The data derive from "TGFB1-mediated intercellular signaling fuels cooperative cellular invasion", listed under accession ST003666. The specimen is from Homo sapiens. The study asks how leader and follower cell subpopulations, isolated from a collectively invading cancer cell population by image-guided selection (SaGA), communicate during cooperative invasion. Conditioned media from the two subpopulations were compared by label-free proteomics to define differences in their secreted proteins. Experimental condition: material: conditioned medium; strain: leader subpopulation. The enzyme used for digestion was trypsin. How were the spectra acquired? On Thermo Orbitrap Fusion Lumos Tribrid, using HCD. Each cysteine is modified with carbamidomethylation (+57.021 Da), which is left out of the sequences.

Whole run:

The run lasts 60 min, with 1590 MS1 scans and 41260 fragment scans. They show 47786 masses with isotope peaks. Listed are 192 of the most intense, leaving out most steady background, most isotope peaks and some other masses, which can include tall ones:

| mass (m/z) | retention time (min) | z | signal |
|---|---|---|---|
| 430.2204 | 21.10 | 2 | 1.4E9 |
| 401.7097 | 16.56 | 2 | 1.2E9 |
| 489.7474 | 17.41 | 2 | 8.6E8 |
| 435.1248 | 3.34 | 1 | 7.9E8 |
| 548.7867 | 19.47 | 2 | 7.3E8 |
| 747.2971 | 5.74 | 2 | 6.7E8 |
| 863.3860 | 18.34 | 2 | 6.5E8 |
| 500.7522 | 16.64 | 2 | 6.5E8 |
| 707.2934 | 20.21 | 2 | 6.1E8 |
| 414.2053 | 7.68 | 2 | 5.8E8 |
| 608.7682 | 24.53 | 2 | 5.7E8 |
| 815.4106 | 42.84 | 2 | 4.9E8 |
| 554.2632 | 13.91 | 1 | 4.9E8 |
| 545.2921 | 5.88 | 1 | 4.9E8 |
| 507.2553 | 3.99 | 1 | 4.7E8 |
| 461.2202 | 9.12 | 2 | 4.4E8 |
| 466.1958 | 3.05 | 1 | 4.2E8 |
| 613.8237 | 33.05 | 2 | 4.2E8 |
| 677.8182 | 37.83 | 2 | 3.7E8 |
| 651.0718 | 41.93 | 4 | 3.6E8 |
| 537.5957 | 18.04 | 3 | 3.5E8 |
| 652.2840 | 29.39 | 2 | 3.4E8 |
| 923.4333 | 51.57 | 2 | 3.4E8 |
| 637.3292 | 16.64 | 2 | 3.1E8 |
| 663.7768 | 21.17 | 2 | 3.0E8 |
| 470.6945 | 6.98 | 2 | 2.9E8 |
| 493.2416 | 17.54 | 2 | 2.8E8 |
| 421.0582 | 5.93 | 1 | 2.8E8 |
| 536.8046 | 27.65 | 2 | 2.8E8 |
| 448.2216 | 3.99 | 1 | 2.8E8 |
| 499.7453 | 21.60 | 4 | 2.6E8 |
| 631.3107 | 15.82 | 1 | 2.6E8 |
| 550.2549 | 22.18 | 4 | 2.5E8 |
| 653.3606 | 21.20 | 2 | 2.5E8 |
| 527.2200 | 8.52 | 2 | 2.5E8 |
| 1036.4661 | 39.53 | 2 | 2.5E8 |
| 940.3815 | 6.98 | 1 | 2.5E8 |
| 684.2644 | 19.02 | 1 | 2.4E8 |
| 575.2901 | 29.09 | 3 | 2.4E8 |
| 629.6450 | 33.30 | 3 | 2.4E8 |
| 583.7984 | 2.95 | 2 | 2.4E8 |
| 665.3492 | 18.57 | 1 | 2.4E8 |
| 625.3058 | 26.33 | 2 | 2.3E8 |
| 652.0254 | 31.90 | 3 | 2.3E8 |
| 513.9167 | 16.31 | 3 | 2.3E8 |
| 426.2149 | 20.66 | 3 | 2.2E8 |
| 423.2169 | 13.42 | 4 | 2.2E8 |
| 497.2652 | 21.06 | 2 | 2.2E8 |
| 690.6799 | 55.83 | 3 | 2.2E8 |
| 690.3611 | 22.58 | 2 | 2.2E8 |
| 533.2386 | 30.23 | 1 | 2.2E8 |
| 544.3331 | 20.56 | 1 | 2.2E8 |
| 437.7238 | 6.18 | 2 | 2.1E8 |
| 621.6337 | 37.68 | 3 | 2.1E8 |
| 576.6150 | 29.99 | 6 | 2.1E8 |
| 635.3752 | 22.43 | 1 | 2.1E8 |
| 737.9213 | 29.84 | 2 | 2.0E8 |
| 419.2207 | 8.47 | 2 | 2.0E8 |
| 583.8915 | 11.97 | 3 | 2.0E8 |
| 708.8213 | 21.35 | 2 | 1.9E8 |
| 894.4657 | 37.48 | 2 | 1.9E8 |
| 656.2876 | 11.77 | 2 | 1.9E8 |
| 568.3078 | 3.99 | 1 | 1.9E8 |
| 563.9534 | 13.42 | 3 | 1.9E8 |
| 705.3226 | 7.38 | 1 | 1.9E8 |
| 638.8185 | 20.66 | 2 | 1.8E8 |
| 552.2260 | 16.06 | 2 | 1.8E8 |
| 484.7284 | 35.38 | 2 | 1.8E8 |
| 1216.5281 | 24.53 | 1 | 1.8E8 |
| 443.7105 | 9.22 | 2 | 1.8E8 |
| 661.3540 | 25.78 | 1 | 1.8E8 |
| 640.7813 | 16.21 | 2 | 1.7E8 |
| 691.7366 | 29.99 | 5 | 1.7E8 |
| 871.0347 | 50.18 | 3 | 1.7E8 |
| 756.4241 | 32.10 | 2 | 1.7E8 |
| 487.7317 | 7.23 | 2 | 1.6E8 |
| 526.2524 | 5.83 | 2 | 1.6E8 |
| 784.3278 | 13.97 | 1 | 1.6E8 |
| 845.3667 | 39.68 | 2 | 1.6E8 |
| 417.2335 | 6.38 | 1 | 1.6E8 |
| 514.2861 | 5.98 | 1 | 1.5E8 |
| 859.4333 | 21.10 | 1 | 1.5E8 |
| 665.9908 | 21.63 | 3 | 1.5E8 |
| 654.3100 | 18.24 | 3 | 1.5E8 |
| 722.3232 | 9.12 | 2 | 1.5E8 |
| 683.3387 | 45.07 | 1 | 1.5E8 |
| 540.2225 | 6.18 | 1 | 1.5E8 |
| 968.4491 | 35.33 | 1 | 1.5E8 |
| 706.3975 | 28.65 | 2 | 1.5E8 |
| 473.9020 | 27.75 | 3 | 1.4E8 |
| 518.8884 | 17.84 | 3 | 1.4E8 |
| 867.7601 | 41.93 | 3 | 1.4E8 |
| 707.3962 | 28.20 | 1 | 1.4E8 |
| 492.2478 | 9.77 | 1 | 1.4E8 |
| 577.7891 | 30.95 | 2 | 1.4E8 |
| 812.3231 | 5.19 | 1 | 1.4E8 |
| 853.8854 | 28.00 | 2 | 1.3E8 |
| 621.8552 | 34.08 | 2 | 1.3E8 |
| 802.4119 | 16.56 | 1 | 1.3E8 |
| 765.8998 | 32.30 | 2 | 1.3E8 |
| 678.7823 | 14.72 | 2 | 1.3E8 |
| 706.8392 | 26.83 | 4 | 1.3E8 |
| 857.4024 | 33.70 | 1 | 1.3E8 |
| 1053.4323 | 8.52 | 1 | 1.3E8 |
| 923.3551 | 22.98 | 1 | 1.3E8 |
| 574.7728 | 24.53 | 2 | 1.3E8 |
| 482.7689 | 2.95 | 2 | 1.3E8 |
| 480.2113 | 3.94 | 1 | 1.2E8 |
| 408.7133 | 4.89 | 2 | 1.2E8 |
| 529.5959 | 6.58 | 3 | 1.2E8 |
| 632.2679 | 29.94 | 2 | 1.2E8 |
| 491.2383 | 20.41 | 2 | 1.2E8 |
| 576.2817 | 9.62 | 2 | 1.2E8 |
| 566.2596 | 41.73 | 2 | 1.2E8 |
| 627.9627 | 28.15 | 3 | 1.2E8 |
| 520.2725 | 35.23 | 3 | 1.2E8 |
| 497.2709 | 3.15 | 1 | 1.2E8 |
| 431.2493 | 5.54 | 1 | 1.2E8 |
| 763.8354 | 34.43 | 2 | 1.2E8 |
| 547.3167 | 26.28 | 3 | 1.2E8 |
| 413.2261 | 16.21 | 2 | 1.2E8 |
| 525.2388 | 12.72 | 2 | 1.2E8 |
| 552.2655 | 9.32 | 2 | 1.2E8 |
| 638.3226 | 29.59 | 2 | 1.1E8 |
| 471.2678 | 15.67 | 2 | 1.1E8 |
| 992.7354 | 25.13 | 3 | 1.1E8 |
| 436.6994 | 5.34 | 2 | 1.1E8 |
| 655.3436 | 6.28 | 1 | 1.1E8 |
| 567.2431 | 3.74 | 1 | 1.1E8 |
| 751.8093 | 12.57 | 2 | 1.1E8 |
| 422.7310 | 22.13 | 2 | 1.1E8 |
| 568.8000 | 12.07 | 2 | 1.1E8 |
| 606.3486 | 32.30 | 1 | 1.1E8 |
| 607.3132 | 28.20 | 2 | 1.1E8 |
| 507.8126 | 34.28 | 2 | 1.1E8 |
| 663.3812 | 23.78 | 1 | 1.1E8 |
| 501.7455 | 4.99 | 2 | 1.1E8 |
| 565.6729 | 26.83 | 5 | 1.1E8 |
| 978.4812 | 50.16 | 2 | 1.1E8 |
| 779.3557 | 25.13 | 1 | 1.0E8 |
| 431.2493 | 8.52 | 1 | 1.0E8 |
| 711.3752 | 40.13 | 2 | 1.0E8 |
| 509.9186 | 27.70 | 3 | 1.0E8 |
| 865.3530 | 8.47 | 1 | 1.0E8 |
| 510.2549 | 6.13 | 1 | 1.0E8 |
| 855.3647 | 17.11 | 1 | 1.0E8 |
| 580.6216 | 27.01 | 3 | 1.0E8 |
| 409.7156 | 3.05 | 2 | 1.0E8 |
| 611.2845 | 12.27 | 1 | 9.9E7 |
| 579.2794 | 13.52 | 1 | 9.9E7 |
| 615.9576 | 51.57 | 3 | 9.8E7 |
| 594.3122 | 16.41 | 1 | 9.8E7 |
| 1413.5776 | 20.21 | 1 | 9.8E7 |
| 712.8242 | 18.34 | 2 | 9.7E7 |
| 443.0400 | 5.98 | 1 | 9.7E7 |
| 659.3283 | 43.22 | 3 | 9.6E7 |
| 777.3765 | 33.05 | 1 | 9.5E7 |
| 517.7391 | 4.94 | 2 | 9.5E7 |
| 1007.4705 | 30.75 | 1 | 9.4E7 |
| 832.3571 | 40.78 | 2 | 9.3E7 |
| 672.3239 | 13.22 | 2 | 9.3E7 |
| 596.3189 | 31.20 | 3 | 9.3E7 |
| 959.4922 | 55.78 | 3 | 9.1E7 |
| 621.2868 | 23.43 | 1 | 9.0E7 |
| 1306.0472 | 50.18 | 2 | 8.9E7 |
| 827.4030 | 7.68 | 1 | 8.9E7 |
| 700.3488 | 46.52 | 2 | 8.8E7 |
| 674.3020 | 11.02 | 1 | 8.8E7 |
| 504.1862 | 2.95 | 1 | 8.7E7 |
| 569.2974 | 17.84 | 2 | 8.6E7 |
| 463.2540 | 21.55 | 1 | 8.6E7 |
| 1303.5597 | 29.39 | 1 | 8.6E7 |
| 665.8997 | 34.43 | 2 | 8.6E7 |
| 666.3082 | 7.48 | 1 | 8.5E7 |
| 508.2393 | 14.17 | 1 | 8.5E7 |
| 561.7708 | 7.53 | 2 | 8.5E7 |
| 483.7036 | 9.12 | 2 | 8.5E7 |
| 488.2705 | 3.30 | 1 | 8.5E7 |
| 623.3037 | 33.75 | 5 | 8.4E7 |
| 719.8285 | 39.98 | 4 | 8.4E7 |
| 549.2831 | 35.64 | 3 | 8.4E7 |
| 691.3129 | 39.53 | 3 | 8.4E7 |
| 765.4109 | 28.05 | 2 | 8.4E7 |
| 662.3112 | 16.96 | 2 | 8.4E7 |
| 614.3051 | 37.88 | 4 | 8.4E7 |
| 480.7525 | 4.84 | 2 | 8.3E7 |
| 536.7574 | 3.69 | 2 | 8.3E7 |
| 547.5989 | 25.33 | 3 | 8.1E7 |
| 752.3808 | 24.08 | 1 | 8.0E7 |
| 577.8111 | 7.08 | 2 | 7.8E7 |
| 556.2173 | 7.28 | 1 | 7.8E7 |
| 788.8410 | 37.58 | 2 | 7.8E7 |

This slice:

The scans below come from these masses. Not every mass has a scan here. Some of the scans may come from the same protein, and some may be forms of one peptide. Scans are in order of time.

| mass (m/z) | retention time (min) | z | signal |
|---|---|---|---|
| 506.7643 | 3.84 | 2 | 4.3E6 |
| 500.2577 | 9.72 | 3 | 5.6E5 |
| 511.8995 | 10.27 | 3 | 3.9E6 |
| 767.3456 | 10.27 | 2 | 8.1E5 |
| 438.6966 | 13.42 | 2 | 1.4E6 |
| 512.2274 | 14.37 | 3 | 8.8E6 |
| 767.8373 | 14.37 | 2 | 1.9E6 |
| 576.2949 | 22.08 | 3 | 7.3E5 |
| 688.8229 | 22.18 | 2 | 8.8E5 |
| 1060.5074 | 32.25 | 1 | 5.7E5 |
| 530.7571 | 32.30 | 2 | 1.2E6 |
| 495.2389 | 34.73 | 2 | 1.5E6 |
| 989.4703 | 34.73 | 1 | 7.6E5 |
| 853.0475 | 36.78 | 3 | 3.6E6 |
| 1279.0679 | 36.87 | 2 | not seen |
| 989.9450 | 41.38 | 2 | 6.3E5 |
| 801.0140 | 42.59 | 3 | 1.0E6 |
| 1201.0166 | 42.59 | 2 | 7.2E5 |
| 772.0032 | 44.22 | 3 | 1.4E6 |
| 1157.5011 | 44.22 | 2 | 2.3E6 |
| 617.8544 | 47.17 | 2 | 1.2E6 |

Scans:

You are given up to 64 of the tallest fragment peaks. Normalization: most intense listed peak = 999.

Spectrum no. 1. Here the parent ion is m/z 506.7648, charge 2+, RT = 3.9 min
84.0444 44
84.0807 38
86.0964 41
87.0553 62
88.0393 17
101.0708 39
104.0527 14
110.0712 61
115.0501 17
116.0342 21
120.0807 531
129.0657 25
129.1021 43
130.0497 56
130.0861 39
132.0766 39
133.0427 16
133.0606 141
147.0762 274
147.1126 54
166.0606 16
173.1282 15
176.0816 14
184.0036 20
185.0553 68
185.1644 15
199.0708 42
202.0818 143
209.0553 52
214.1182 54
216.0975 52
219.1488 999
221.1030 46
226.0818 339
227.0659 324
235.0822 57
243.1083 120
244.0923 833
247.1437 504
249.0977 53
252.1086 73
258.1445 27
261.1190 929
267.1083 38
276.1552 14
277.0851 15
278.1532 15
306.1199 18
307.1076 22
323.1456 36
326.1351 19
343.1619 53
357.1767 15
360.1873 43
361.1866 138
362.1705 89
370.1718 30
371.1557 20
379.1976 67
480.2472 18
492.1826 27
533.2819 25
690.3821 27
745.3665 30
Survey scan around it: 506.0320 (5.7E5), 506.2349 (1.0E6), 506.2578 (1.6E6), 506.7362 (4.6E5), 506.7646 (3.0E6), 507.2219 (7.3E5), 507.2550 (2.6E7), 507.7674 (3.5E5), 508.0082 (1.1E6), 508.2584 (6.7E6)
Marked peaks:
y1 +K	147.1126
y2 +M	278.1532
y3 +T	379.1976
y4 +T	480.2472
y6 +PI	690.3821
b2 +NH	252.1086
b3 +A	323.1456
b5 +PI	533.2819
y1-18	129.1021
y1-17	130.0861
y3-18	361.1866
y3-17	362.1705
b2-17	235.0822
b3-17	306.1199
a1	87.0553
imm(K-17)	84.0807
imm(L/I)	86.0964
imm(M)	104.0527
imm(H)	110.0712
Top candidate: NHAPITTMK
Assignment confidence: 0.90
From: Semaphorin-3C (SEMA3C, Q99985)

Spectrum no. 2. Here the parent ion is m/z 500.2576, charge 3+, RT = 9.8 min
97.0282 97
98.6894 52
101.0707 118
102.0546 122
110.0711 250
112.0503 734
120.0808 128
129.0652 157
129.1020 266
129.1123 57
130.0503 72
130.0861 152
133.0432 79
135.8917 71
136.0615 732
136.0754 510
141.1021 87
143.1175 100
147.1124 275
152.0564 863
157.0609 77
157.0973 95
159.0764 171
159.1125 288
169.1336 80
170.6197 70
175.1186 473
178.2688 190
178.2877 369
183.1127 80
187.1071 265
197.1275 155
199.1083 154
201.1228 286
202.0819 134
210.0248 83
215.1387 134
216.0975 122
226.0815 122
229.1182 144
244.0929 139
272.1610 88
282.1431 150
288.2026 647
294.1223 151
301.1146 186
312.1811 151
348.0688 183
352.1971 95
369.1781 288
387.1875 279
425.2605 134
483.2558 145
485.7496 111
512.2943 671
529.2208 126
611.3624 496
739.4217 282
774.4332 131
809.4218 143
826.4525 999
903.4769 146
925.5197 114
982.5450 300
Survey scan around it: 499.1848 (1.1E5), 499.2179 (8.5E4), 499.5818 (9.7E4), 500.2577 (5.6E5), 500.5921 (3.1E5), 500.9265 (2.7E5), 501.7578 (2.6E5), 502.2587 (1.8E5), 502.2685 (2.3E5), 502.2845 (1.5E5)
Marked peaks:
y1 +R	175.1186
y2 +H	312.1811
y3 +L	425.2605
y4 +S	512.2943
y5 +V	611.3624
y6 +Q	739.4217
y7 +S	826.4525
y8 +V	925.5197
y9 +G	982.5450
b2 +VS	187.1071
y7-17	809.4218
y9-17^2+	483.2558
a2	159.1125
internal NEG	301.1146
imm(Q)	101.0707
imm(E)	102.0546
imm(H)	110.0711
imm(R)	129.1123
Top candidate: VSSNEGVSQVSLHR
Assignment confidence: 0.99
From: Semaphorin-3C (SEMA3C, Q99985)

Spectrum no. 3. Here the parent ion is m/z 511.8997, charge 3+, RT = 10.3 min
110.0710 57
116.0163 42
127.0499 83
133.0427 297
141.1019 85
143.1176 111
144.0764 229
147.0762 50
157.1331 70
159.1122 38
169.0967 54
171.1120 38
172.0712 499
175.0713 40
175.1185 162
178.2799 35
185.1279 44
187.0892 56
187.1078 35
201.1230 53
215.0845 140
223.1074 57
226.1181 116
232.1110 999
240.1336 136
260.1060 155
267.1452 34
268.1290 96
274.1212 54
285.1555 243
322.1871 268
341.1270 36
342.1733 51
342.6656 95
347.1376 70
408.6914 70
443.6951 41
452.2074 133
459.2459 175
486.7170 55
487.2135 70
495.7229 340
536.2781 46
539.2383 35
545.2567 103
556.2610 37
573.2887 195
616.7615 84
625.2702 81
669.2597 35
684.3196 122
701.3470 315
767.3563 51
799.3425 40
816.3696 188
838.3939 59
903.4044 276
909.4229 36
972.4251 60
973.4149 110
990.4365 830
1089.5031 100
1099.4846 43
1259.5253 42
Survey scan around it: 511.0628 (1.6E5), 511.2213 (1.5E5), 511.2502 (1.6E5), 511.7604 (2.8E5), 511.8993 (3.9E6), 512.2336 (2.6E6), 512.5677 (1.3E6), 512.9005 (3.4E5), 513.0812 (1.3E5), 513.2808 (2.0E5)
Marked peaks:
y1 +R	175.1185
y2 +F	322.1871
y3 +H	459.2459
y4 +N	573.2887
y5 +Q	701.3470
y6 +D	816.3696
y6^2+	408.6914
y7 +S	903.4044
y7^2+	452.2074
y8 +S	990.4365
y8^2+	495.7229
y9 +V	1089.5031
y9^2+	545.2567
y10^2+ +C	625.2702
b2 +NG	172.0712
b3 +I	285.1555
y4-17	556.2610
y5-17	684.3196
y5-17^2+	342.6656
y6-17	799.3425
y7-17^2+	443.6951
y8-18	972.4251
y8-17	973.4149
y8-18^2+	486.7170
y8-17^2+	487.2135
y10-17^2+	616.7615
b3-18	267.1452
b3-17	268.1290
a2	144.0764
internal GI-28	143.1176
internal SS-28	147.0762
internal VS-28	159.1122
internal VS-18	169.0967
internal GI	171.1120
internal SS	175.0713
internal VS	187.1078
internal CV-28	232.1110
internal CV	260.1060
internal IC	274.1212
internal CVS	347.1376
imm(H)	110.0710
imm(C(cam))	133.0427
Top candidate: NGICVSSDQNHFR
Assignment confidence: 0.99
From: Dickkopf-related protein 1 (DKK1, O94907)

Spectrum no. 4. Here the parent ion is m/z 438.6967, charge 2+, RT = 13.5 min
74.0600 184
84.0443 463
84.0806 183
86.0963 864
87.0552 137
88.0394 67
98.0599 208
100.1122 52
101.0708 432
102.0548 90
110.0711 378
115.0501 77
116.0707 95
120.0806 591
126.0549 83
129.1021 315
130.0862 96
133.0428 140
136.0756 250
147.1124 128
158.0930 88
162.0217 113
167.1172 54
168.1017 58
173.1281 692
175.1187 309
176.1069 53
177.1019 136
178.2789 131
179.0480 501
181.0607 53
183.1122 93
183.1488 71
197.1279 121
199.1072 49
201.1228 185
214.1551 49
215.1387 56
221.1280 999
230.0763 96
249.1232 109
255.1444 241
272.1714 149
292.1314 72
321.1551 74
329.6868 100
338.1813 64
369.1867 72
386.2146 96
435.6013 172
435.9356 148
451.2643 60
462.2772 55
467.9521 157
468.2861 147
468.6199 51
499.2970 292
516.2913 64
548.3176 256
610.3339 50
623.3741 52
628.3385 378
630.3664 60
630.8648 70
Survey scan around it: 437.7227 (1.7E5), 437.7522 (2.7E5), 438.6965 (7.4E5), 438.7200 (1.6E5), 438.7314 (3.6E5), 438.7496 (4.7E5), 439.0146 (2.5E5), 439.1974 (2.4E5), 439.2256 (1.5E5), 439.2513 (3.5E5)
Marked peaks:
y1 +C	179.0480
y2 +I	292.1314
b2 +GG	115.0501
b3 +D	230.0763
a2	87.0552
imm(Q-17)	84.0443
imm(L/I)	86.0963
imm(D)	88.0394
imm(Q)	101.0708
imm(C(cam))	133.0428
Top candidate: GGDAGVQIC
Assignment confidence: 0.25
From: Dickkopf-related protein 1 (DKK1, O94907), if the peptide is right

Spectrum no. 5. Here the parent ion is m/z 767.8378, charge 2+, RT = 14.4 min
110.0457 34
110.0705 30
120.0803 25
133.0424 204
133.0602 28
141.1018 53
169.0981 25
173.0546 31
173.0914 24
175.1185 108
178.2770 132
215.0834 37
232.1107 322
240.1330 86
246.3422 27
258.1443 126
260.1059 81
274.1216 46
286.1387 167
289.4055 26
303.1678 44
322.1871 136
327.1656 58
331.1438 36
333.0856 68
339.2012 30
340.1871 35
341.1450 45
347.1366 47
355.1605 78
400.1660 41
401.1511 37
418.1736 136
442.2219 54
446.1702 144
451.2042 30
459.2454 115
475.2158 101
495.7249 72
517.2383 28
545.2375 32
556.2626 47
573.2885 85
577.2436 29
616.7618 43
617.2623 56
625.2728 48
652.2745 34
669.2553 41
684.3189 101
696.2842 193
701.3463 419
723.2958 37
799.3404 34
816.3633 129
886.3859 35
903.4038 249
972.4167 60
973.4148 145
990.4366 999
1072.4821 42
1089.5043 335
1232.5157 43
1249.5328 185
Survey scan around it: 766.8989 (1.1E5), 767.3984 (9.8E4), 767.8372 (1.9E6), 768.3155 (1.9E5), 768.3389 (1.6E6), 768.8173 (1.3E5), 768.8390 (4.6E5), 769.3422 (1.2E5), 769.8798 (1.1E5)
Compared with scan 3, this peptide measures about 0.98 Da heavier. The peaks in common include scan 3's y3, y4, y5, y7, y8, y8^2+, y9 and y10^2+. Shifted by that mass: that scan's b2 to 173.0546, b3 to 286.1387.
Marked peaks:
y1 +R	175.1185
y2 +F	322.1871
y3 +H	459.2454
y4 +N	573.2885
y5 +Q	701.3463
y7 +SD	903.4038
y8 +S	990.4366
y8^2+	495.7249
y9 +V	1089.5043
y10 +C	1249.5328
y10^2+	625.2728
b2 +N[+0.9840]G	173.0546
b3 +I	286.1387
b4 +C	446.1702
b5 +V	545.2375
y3-17	442.2219
y4-17	556.2626
y5-17	684.3189
y6-17	799.3404
y7-17	886.3859
y8-17	973.4148
y9-17	1072.4821
y10-17	1232.5157
y10-17^2+	616.7618
a3	258.1443
a4	418.1736
internal CV-28	232.1107
internal CV	260.1059
internal IC	274.1216
internal GIC	331.1438
internal CVS	347.1366
imm(H)	110.0705
imm(F)	120.0803
imm(C(cam))	133.0424
y10-17^2+ M+1	617.2623
Top candidate: N[+0.9840]GICVSSDQNHFR
Assignment confidence: 0.98
From: Dickkopf-related protein 1 (DKK1, O94907)

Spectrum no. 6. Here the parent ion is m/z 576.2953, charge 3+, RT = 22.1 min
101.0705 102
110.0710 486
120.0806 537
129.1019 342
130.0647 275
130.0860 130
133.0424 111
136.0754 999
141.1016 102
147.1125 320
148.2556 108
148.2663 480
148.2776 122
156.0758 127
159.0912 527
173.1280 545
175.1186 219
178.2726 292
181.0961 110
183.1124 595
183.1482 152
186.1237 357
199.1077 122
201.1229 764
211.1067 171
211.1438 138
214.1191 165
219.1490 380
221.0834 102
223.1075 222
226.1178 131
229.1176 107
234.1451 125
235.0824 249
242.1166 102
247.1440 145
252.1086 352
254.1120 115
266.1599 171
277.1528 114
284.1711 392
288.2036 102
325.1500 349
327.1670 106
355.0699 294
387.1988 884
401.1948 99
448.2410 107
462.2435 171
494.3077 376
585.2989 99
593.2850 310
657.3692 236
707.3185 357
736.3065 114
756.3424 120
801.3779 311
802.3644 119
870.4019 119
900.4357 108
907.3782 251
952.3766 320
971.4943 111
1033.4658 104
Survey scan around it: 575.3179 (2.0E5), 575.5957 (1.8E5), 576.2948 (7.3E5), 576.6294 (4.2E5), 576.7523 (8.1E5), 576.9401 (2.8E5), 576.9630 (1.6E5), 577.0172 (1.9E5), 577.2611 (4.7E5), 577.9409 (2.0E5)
Marked peaks:
y1 +K	147.1125
y2 +H	284.1711
y4 +PI	494.3077
y5 +Y	657.3692
b2 +NH	252.1086
b4 +PL	462.2435
b5 +M	593.2850
b6 +Y	756.3424
y1-18	129.1019
y1-17	130.0860
y2-18	266.1599
b2-17	235.0824
imm(H)	110.0710
imm(Y)	136.0754
Top candidate: NHPLMYNSIYPIHK
Assignment confidence: 0.99
From: Semaphorin-3C (SEMA3C, Q99985)

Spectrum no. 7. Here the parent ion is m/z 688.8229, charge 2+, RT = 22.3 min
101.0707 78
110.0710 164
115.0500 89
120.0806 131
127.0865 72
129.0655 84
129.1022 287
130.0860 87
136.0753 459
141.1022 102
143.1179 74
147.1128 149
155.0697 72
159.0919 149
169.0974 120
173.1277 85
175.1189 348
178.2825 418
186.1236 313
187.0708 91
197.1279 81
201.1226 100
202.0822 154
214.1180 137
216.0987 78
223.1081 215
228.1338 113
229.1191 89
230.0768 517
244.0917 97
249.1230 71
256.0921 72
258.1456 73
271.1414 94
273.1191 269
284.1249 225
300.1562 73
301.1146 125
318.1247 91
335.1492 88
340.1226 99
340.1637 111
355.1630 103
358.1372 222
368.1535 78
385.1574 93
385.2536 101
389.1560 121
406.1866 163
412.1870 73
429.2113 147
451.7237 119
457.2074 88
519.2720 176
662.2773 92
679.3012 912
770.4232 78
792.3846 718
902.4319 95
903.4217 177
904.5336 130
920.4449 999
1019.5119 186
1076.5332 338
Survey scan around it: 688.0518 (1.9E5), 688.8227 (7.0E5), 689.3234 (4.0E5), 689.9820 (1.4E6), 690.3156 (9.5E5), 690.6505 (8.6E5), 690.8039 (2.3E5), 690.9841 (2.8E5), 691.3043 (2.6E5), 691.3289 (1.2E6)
Marked peaks:
y1 +R	175.1189
y2 +C	335.1492
y3 +A	406.1866
y4 +L	519.2720
y5 +C	679.3012
y6 +I	792.3846
y7 +Q	920.4449
y8 +V	1019.5119
y9 +G	1076.5332
b2 +GG	115.0500
b3 +D	230.0768
b4 +A	301.1146
b5 +G	358.1372
b6 +V	457.2074
y2-17	318.1247
y3-17	389.1560
y5-17	662.2773
y7-17	903.4217
b5-18	340.1226
a3	202.0822
a4	273.1191
a6	429.2113
internal AG	129.0655
internal DA	187.0708
internal VQ	228.1338
internal GDA	244.0917
imm(Q)	101.0707
Top candidate: GGDAGVQICLACR
Assignment confidence: 0.99
From: Dickkopf-related protein 1 (DKK1, O94907)

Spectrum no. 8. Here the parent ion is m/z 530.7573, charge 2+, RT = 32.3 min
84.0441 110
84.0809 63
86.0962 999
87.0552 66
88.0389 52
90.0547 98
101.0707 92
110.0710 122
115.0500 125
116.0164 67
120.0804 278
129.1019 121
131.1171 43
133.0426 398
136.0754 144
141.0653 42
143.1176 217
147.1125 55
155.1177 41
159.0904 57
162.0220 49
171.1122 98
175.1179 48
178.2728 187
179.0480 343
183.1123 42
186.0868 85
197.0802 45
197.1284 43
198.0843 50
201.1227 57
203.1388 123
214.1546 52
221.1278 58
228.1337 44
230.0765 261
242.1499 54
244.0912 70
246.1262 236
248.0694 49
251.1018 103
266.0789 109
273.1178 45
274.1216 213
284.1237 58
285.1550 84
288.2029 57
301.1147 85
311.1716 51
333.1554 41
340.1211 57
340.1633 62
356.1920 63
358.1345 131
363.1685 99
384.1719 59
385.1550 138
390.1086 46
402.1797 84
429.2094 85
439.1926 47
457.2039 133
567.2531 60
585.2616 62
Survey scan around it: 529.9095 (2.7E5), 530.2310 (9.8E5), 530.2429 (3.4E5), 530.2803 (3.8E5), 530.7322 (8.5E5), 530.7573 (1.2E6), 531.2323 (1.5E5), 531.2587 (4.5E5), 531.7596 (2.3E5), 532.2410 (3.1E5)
Compared with scan 7, this peptide measures about 316.13 Da lighter. Shared peaks include that scan's b2, b3, b4, b5 and b6. Shifted by that mass: scan 7's y3 to 90.0547 (y1 here), y4 to 203.1388 (y2 here), y5 to 363.1685 (y3 here).
Marked peaks:
y1 +A	90.0547
y2 +L	203.1388
y3 +C	363.1685
b2 +GG	115.0500
b3 +D	230.0765
b4 +A	301.1147
b5 +G	358.1345
b6 +V	457.2039
b7 +Q	585.2616
b5-18	340.1211
b6-18	439.1926
b7-18	567.2531
a2	87.0552
a4	273.1178
a6	429.2094
internal AGV	228.1337
internal GDA	244.0912
internal GVQ	285.1550
internal AGVQ	356.1920
internal QIC	402.1797
imm(Q-17)	84.0441
imm(L/I)	86.0962
imm(D)	88.0389
imm(Q)	101.0707
imm(C(cam))	133.0426
Top candidate: GGDAGVQICLA
Assignment confidence: 0.99
From: Dickkopf-related protein 1 (DKK1, O94907)

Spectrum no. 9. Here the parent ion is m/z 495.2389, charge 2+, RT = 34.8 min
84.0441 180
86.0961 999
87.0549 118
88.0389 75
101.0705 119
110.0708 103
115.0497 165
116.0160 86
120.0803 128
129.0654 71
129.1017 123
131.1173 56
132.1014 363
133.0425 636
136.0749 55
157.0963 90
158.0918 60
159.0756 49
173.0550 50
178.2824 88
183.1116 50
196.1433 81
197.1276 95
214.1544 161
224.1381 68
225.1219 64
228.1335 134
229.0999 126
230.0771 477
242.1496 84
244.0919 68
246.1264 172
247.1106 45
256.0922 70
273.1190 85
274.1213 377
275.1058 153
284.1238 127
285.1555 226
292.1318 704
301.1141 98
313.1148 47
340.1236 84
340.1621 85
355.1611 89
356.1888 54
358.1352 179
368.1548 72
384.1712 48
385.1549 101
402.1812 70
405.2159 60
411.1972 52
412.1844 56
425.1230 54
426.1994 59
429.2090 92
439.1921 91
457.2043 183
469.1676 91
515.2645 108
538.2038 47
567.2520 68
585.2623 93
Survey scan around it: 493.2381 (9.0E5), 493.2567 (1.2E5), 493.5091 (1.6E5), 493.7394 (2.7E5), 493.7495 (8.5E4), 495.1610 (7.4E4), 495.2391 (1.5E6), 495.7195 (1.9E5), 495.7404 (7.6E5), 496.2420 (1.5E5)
Against scan 8, this peptide measures about 71.04 Da lighter. The peaks in common include that scan's b2, b3, b4, b5, b6 and b7. Shifted by that mass: scan 8's y2 to 132.1014 (y1 here), y3 to 292.1318 (y2 here).
Marked peaks:
y1 +L	132.1014
y2 +C	292.1318
y3 +I	405.2159
b2 +GG	115.0497
b3 +D	230.0771
b4 +A	301.1141
b5 +G	358.1352
b6 +V	457.2043
b7 +Q	585.2623
y2-18	274.1213
y4-18	515.2645
b5-18	340.1236
b6-18	439.1921
b7-18	567.2520
a2	87.0549
a4	273.1190
a6	429.2090
internal AG	129.0654
internal GV-28	129.1017
internal GV	157.0963
internal GD	173.0550
internal QI-28	214.1544
internal VQ	228.1335
internal QI	242.1496
internal GDA	244.0919
internal GVQ	285.1555
internal QIC	402.1812
imm(Q-17)	84.0441
imm(L/I)	86.0961
imm(D)	88.0389
imm(Q)	101.0705
imm(C(cam))	133.0425
Top candidate: GGDAGVQICL
Assignment confidence: 0.99
From: Dickkopf-related protein 1 (DKK1, O94907)

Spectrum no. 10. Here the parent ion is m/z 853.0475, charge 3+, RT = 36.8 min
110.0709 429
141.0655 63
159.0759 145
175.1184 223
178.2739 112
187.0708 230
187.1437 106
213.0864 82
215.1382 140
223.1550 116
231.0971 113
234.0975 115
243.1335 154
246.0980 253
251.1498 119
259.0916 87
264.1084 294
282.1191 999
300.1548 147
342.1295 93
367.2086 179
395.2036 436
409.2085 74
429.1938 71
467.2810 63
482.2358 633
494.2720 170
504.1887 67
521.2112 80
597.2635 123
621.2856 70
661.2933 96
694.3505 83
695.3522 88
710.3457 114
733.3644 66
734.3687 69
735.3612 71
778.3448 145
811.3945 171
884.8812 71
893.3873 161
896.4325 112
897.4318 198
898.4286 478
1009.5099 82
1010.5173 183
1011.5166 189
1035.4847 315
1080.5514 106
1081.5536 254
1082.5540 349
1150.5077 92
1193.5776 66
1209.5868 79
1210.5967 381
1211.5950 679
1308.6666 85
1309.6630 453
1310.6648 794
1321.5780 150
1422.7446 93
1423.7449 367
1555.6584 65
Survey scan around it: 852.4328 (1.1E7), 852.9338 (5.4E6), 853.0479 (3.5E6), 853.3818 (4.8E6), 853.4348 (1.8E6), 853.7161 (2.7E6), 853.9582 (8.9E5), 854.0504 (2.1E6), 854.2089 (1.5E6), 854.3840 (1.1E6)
Marked peaks:
y1 +R	175.1184
y4 +GYS	482.2358
y5 +D	597.2635
y6 +L	710.3457
y7 +T	811.3945
y8 +S	898.4286
y9 +H	1035.4847
y10 +D	1150.5077
y12 +GN	1321.5780
y12^2+	661.2933
y14 +SF	1555.6584
y14^2+	778.3448
y16^2+ +TE	893.3873
b2 +GE	187.0708
b3 +I	300.1548
b4 +E	429.1938
y16-17^2+	884.8812
a2	159.0759
imm(H)	110.0709
Top candidate: GEIEETITESFGNDHSTLDGYSR
Assignment confidence: 0.99
From: Dickkopf-related protein 1 (DKK1, O94907)

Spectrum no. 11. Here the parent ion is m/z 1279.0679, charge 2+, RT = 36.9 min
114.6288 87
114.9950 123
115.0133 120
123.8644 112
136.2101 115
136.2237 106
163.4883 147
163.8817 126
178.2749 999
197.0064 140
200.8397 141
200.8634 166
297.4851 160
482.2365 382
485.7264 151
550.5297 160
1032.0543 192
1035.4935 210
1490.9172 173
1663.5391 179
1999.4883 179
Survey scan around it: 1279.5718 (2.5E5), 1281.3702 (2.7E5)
Marked peaks:
y4	482.2365
y9	1035.4935
Top candidate: GEIEETITESFGNDHSTLDGYSR
Assignment confidence: 0.60
From: Dickkopf-related protein 1 (DKK1, O94907), if the peptide is right

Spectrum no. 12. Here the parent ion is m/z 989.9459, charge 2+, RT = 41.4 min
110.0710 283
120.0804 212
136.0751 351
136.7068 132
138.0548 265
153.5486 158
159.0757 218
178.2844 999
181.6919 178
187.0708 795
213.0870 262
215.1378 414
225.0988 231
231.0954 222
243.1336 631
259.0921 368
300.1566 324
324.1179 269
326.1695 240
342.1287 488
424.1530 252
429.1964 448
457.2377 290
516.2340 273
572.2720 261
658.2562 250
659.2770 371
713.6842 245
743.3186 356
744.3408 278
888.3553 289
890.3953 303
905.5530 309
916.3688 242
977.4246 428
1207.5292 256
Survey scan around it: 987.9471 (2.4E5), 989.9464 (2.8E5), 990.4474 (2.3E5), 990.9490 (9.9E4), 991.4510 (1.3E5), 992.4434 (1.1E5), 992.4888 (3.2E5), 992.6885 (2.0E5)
Relative to scan 10, the neutral mass is about 578.24 Da lighter. Shared peaks include that scan's b2, b3 and b4. Moved by the same mass: that scan's y9 to 457.2377 (y4 here), y10 to 572.2720 (y5 here), y12 to 743.3186 (y7 here), y14 to 977.4246 (y9 here).
Marked peaks:
y4	457.2377
y5 +D	572.2720
y7 +GN	743.3186
y8 +F	890.3953
y9 +S	977.4246
y11 +TE	1207.5292
b2 +GE	187.0708
b3 +I	300.1566
b4 +E	429.1964
b6 +ET	659.2770
y2-18	215.1378
a2	159.0757
internal ET-18	213.0870
internal HS	225.0988
internal ET	231.0954
internal EI	243.1336
internal EE	259.0921
internal GNDH	424.1530
imm(H)	110.0710
imm(F)	120.0804
Top candidate: GEIEETITESFGNDHSTL
Assignment confidence: 0.99
From: Dickkopf-related protein 1 (DKK1, O94907)

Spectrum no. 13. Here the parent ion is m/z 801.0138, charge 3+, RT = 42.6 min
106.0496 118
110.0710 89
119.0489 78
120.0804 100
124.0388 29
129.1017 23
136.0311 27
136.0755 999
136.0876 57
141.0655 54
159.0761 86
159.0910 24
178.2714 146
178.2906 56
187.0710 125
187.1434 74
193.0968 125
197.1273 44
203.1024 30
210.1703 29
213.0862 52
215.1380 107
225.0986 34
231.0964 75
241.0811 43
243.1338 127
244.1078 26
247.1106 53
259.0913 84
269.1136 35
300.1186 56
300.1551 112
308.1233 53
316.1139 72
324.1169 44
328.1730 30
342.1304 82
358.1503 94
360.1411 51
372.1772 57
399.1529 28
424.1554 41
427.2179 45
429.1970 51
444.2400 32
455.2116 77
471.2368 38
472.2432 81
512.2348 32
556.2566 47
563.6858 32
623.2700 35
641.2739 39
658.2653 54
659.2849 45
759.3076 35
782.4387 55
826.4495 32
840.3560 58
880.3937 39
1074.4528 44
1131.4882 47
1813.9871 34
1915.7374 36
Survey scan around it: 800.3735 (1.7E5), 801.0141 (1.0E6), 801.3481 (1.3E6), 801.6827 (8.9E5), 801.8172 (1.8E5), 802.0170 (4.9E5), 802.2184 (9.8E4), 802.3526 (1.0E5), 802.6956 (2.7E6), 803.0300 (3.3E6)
Relative to scan 10, this peptide measures about 156.10 Da lighter. Shared peaks include that scan's b2, b3 and b4.
Marked peaks:
y1 +S	106.0496
y2 +Y	269.1136
b2 +GE	187.0710
b3 +I	300.1551
b4 +E	429.1970
b6 +ET	659.2849
y3-18	308.1233
b6-18	641.2739
a2	159.0761
internal EET-18	342.1304
internal EET	360.1411
internal EIE	372.1772
internal GNDH	424.1554
imm(H)	110.0710
imm(F)	120.0804
imm(Y)	136.0755
Top candidate: GEIEETITESFGNDHSTLDGYS
Assignment confidence: 0.90
From: Dickkopf-related protein 1 (DKK1, O94907)

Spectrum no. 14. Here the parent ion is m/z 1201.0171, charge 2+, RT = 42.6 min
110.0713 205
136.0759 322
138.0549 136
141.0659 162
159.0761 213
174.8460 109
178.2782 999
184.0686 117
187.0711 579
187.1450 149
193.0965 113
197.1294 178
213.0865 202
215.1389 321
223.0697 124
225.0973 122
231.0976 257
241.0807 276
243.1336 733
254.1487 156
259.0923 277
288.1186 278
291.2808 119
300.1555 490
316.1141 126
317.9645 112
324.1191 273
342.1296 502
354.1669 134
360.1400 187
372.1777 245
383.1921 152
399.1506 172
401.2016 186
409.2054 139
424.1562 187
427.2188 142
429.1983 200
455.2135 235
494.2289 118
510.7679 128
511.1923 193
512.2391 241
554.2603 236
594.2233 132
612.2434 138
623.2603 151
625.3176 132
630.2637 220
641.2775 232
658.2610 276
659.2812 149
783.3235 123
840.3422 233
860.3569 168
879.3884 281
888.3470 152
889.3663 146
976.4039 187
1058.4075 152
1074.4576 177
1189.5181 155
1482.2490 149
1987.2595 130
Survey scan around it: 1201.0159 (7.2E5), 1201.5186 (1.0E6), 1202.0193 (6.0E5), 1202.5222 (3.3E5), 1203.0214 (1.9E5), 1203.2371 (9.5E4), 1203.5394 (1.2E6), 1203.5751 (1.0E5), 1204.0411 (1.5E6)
The same neutral mass as scan 13, in a different charge state and at about the same time. Recurring here: that scan's b2, b3, b4 and b6.
Marked peaks:
y8	879.3884
b2 +GE	187.0711
b3 +I	300.1555
b4 +E	429.1983
b6 +ET	659.2812
y9-18	976.4039
b6-18	641.2775
a2	159.0761
a4	401.2016
internal EET-18	342.1296
internal EIE-18	354.1669
internal EET	360.1400
internal EIE	372.1777
internal GNDH	424.1562
imm(H)	110.0713
imm(Y)	136.0759
Top candidate: GEIEETITESFGNDHSTLDGYS
Assignment confidence: 0.60
From: Dickkopf-related protein 1 (DKK1, O94907), if the peptide is right

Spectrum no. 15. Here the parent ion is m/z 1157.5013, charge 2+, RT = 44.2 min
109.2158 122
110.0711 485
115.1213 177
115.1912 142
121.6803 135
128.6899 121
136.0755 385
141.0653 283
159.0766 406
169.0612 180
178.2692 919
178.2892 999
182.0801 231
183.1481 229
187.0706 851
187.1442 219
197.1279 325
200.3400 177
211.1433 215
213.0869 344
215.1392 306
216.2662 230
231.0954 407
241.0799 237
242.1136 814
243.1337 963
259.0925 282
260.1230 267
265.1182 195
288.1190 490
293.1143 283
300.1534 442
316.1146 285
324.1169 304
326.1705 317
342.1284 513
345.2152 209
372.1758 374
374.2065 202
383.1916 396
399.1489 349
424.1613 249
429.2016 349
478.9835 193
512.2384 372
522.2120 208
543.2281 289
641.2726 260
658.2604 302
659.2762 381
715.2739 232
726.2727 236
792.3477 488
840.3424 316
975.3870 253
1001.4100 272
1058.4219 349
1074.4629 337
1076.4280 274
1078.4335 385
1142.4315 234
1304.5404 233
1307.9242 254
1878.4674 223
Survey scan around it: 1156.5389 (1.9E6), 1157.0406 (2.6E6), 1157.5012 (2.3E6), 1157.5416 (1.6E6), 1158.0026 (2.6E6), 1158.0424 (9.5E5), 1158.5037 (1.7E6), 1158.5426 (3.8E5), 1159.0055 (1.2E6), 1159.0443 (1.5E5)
Compared with scan 13, this peptide measures about 87.03 Da lighter. Recurring here: scan 13's b2, b3, b4 and b6. Shifted by that mass: that scan's y2 to 182.0801 (y1 here).
Marked peaks:
y1 +Y	182.0801
y7	792.3477
y10 +GND	1078.4335
b2 +GE	187.0706
b3 +I	300.1534
b4 +E	429.2016
b6 +ET	659.2762
b2-18	169.0612
b6-18	641.2726
a2	159.0766
internal EIE	372.1758
imm(H)	110.0711
imm(Y)	136.0755
Top candidate: GEIEETITESFGNDHSTLDGY
Assignment confidence: 0.90
From: Dickkopf-related protein 1 (DKK1, O94907)

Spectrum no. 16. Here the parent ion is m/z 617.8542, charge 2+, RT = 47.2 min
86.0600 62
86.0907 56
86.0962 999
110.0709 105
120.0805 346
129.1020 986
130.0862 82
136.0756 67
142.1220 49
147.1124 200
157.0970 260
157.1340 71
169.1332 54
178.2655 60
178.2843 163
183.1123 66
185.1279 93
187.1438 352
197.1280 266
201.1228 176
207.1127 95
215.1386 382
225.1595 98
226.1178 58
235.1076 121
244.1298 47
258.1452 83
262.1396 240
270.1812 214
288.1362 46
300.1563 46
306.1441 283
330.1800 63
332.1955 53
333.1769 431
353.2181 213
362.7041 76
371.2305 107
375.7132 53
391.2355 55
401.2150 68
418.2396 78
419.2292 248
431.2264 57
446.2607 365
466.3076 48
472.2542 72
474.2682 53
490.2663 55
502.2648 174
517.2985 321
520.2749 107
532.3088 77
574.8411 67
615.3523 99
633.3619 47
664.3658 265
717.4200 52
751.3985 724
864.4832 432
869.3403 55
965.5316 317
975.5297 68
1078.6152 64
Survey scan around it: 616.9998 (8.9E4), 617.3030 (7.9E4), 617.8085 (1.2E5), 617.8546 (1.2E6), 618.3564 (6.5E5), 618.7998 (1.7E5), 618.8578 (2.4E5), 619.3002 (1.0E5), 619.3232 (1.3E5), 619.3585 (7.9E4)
Marked peaks:
y1 +K	147.1124
y2 +D	262.1396
y3 +A	333.1769
y4 +L	446.2607
y5 +A	517.2985
y6 +F	664.3658
y7 +S	751.3985
y8 +L	864.4832
y9 +T	965.5316
y10 +L	1078.6152
b2 +GV	157.0970
b3 +L	270.1812
b4 +T	371.2305
y1-17	130.0862
y2-18	244.1298
y9-18^2+	474.2682
b4-18	353.2181
b5-18	466.3076
a2	129.1020
internal AL-28	157.1340
internal LS-18	183.1123
internal AL	185.1279
internal LT-28	187.1438
internal LT-18	197.1280
internal LS	201.1228
internal SF-28	207.1127
internal LT	215.1386
internal SF	235.1076
internal SFA-18	288.1362
internal LAD	300.1563
internal SFA	306.1441
internal FAL	332.1955
internal LSFA	419.2292
imm(L/I)	86.0962
imm(F)	120.0805
Top candidate: GVLTLSFALADK
Assignment confidence: 0.99
From: Phosphopentomutase (PGM2, Q96G03)

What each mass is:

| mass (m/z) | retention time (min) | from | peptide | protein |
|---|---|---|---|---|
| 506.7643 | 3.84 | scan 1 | NHAPITTMK | SEMA3C |
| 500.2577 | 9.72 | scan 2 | VSSNEGVSQVSLHR | SEMA3C |
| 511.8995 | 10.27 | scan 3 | NGICVSSDQNHFR | DKK1 |
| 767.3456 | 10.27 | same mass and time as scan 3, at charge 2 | NGICVSSDQNHFR | DKK1 |
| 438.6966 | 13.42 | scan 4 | GGDAGVQIC (only a guess) | DKK1, if the peptide is right |
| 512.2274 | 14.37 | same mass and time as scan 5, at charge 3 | N[+0.9840]GICVSSDQNHFR | DKK1 |
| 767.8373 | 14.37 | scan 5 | N[+0.9840]GICVSSDQNHFR | DKK1 |
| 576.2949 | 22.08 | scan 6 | NHPLMYNSIYPIHK | SEMA3C |
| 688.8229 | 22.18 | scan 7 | GGDAGVQICLACR | DKK1 |
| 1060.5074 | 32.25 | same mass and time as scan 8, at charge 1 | GGDAGVQICLA | DKK1 |
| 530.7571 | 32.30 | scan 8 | GGDAGVQICLA | DKK1 |
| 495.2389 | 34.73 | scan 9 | GGDAGVQICL | DKK1 |
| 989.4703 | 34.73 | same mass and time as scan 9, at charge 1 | GGDAGVQICL | DKK1 |
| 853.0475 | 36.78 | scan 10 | GEIEETITESFGNDHSTLDGYSR | DKK1 |
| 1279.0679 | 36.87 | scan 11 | GEIEETITESFGNDHSTLDGYSR (uncertain) | DKK1, if the peptide is right |
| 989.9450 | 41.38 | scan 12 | GEIEETITESFGNDHSTL | DKK1 |
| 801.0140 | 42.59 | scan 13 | GEIEETITESFGNDHSTLDGYS | DKK1 |
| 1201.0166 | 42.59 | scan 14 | GEIEETITESFGNDHSTLDGYS (uncertain) | DKK1, if the peptide is right |
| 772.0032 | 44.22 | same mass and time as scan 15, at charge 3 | GEIEETITESFGNDHSTLDGY | DKK1 |
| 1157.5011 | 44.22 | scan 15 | GEIEETITESFGNDHSTLDGY | DKK1 |
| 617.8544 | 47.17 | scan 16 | GVLTLSFALADK | PGM2 |

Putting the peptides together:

- Scans 1, 2 and 6: 3 peptides of Semaphorin-3C (SEMA3C, Q99985). These scans cover residues 403-416, 482-490 and 500-513 of its 751 residues.
- Scans 3, 5, 7, 8, 9, 10, 12, 13 and 15: 8 peptides of Dickkopf-related protein 1 (DKK1, O94907). These scans cover residues 103-115 and 135-170 of its 266 residues. Scans 4, 11 and 14 may belong here too.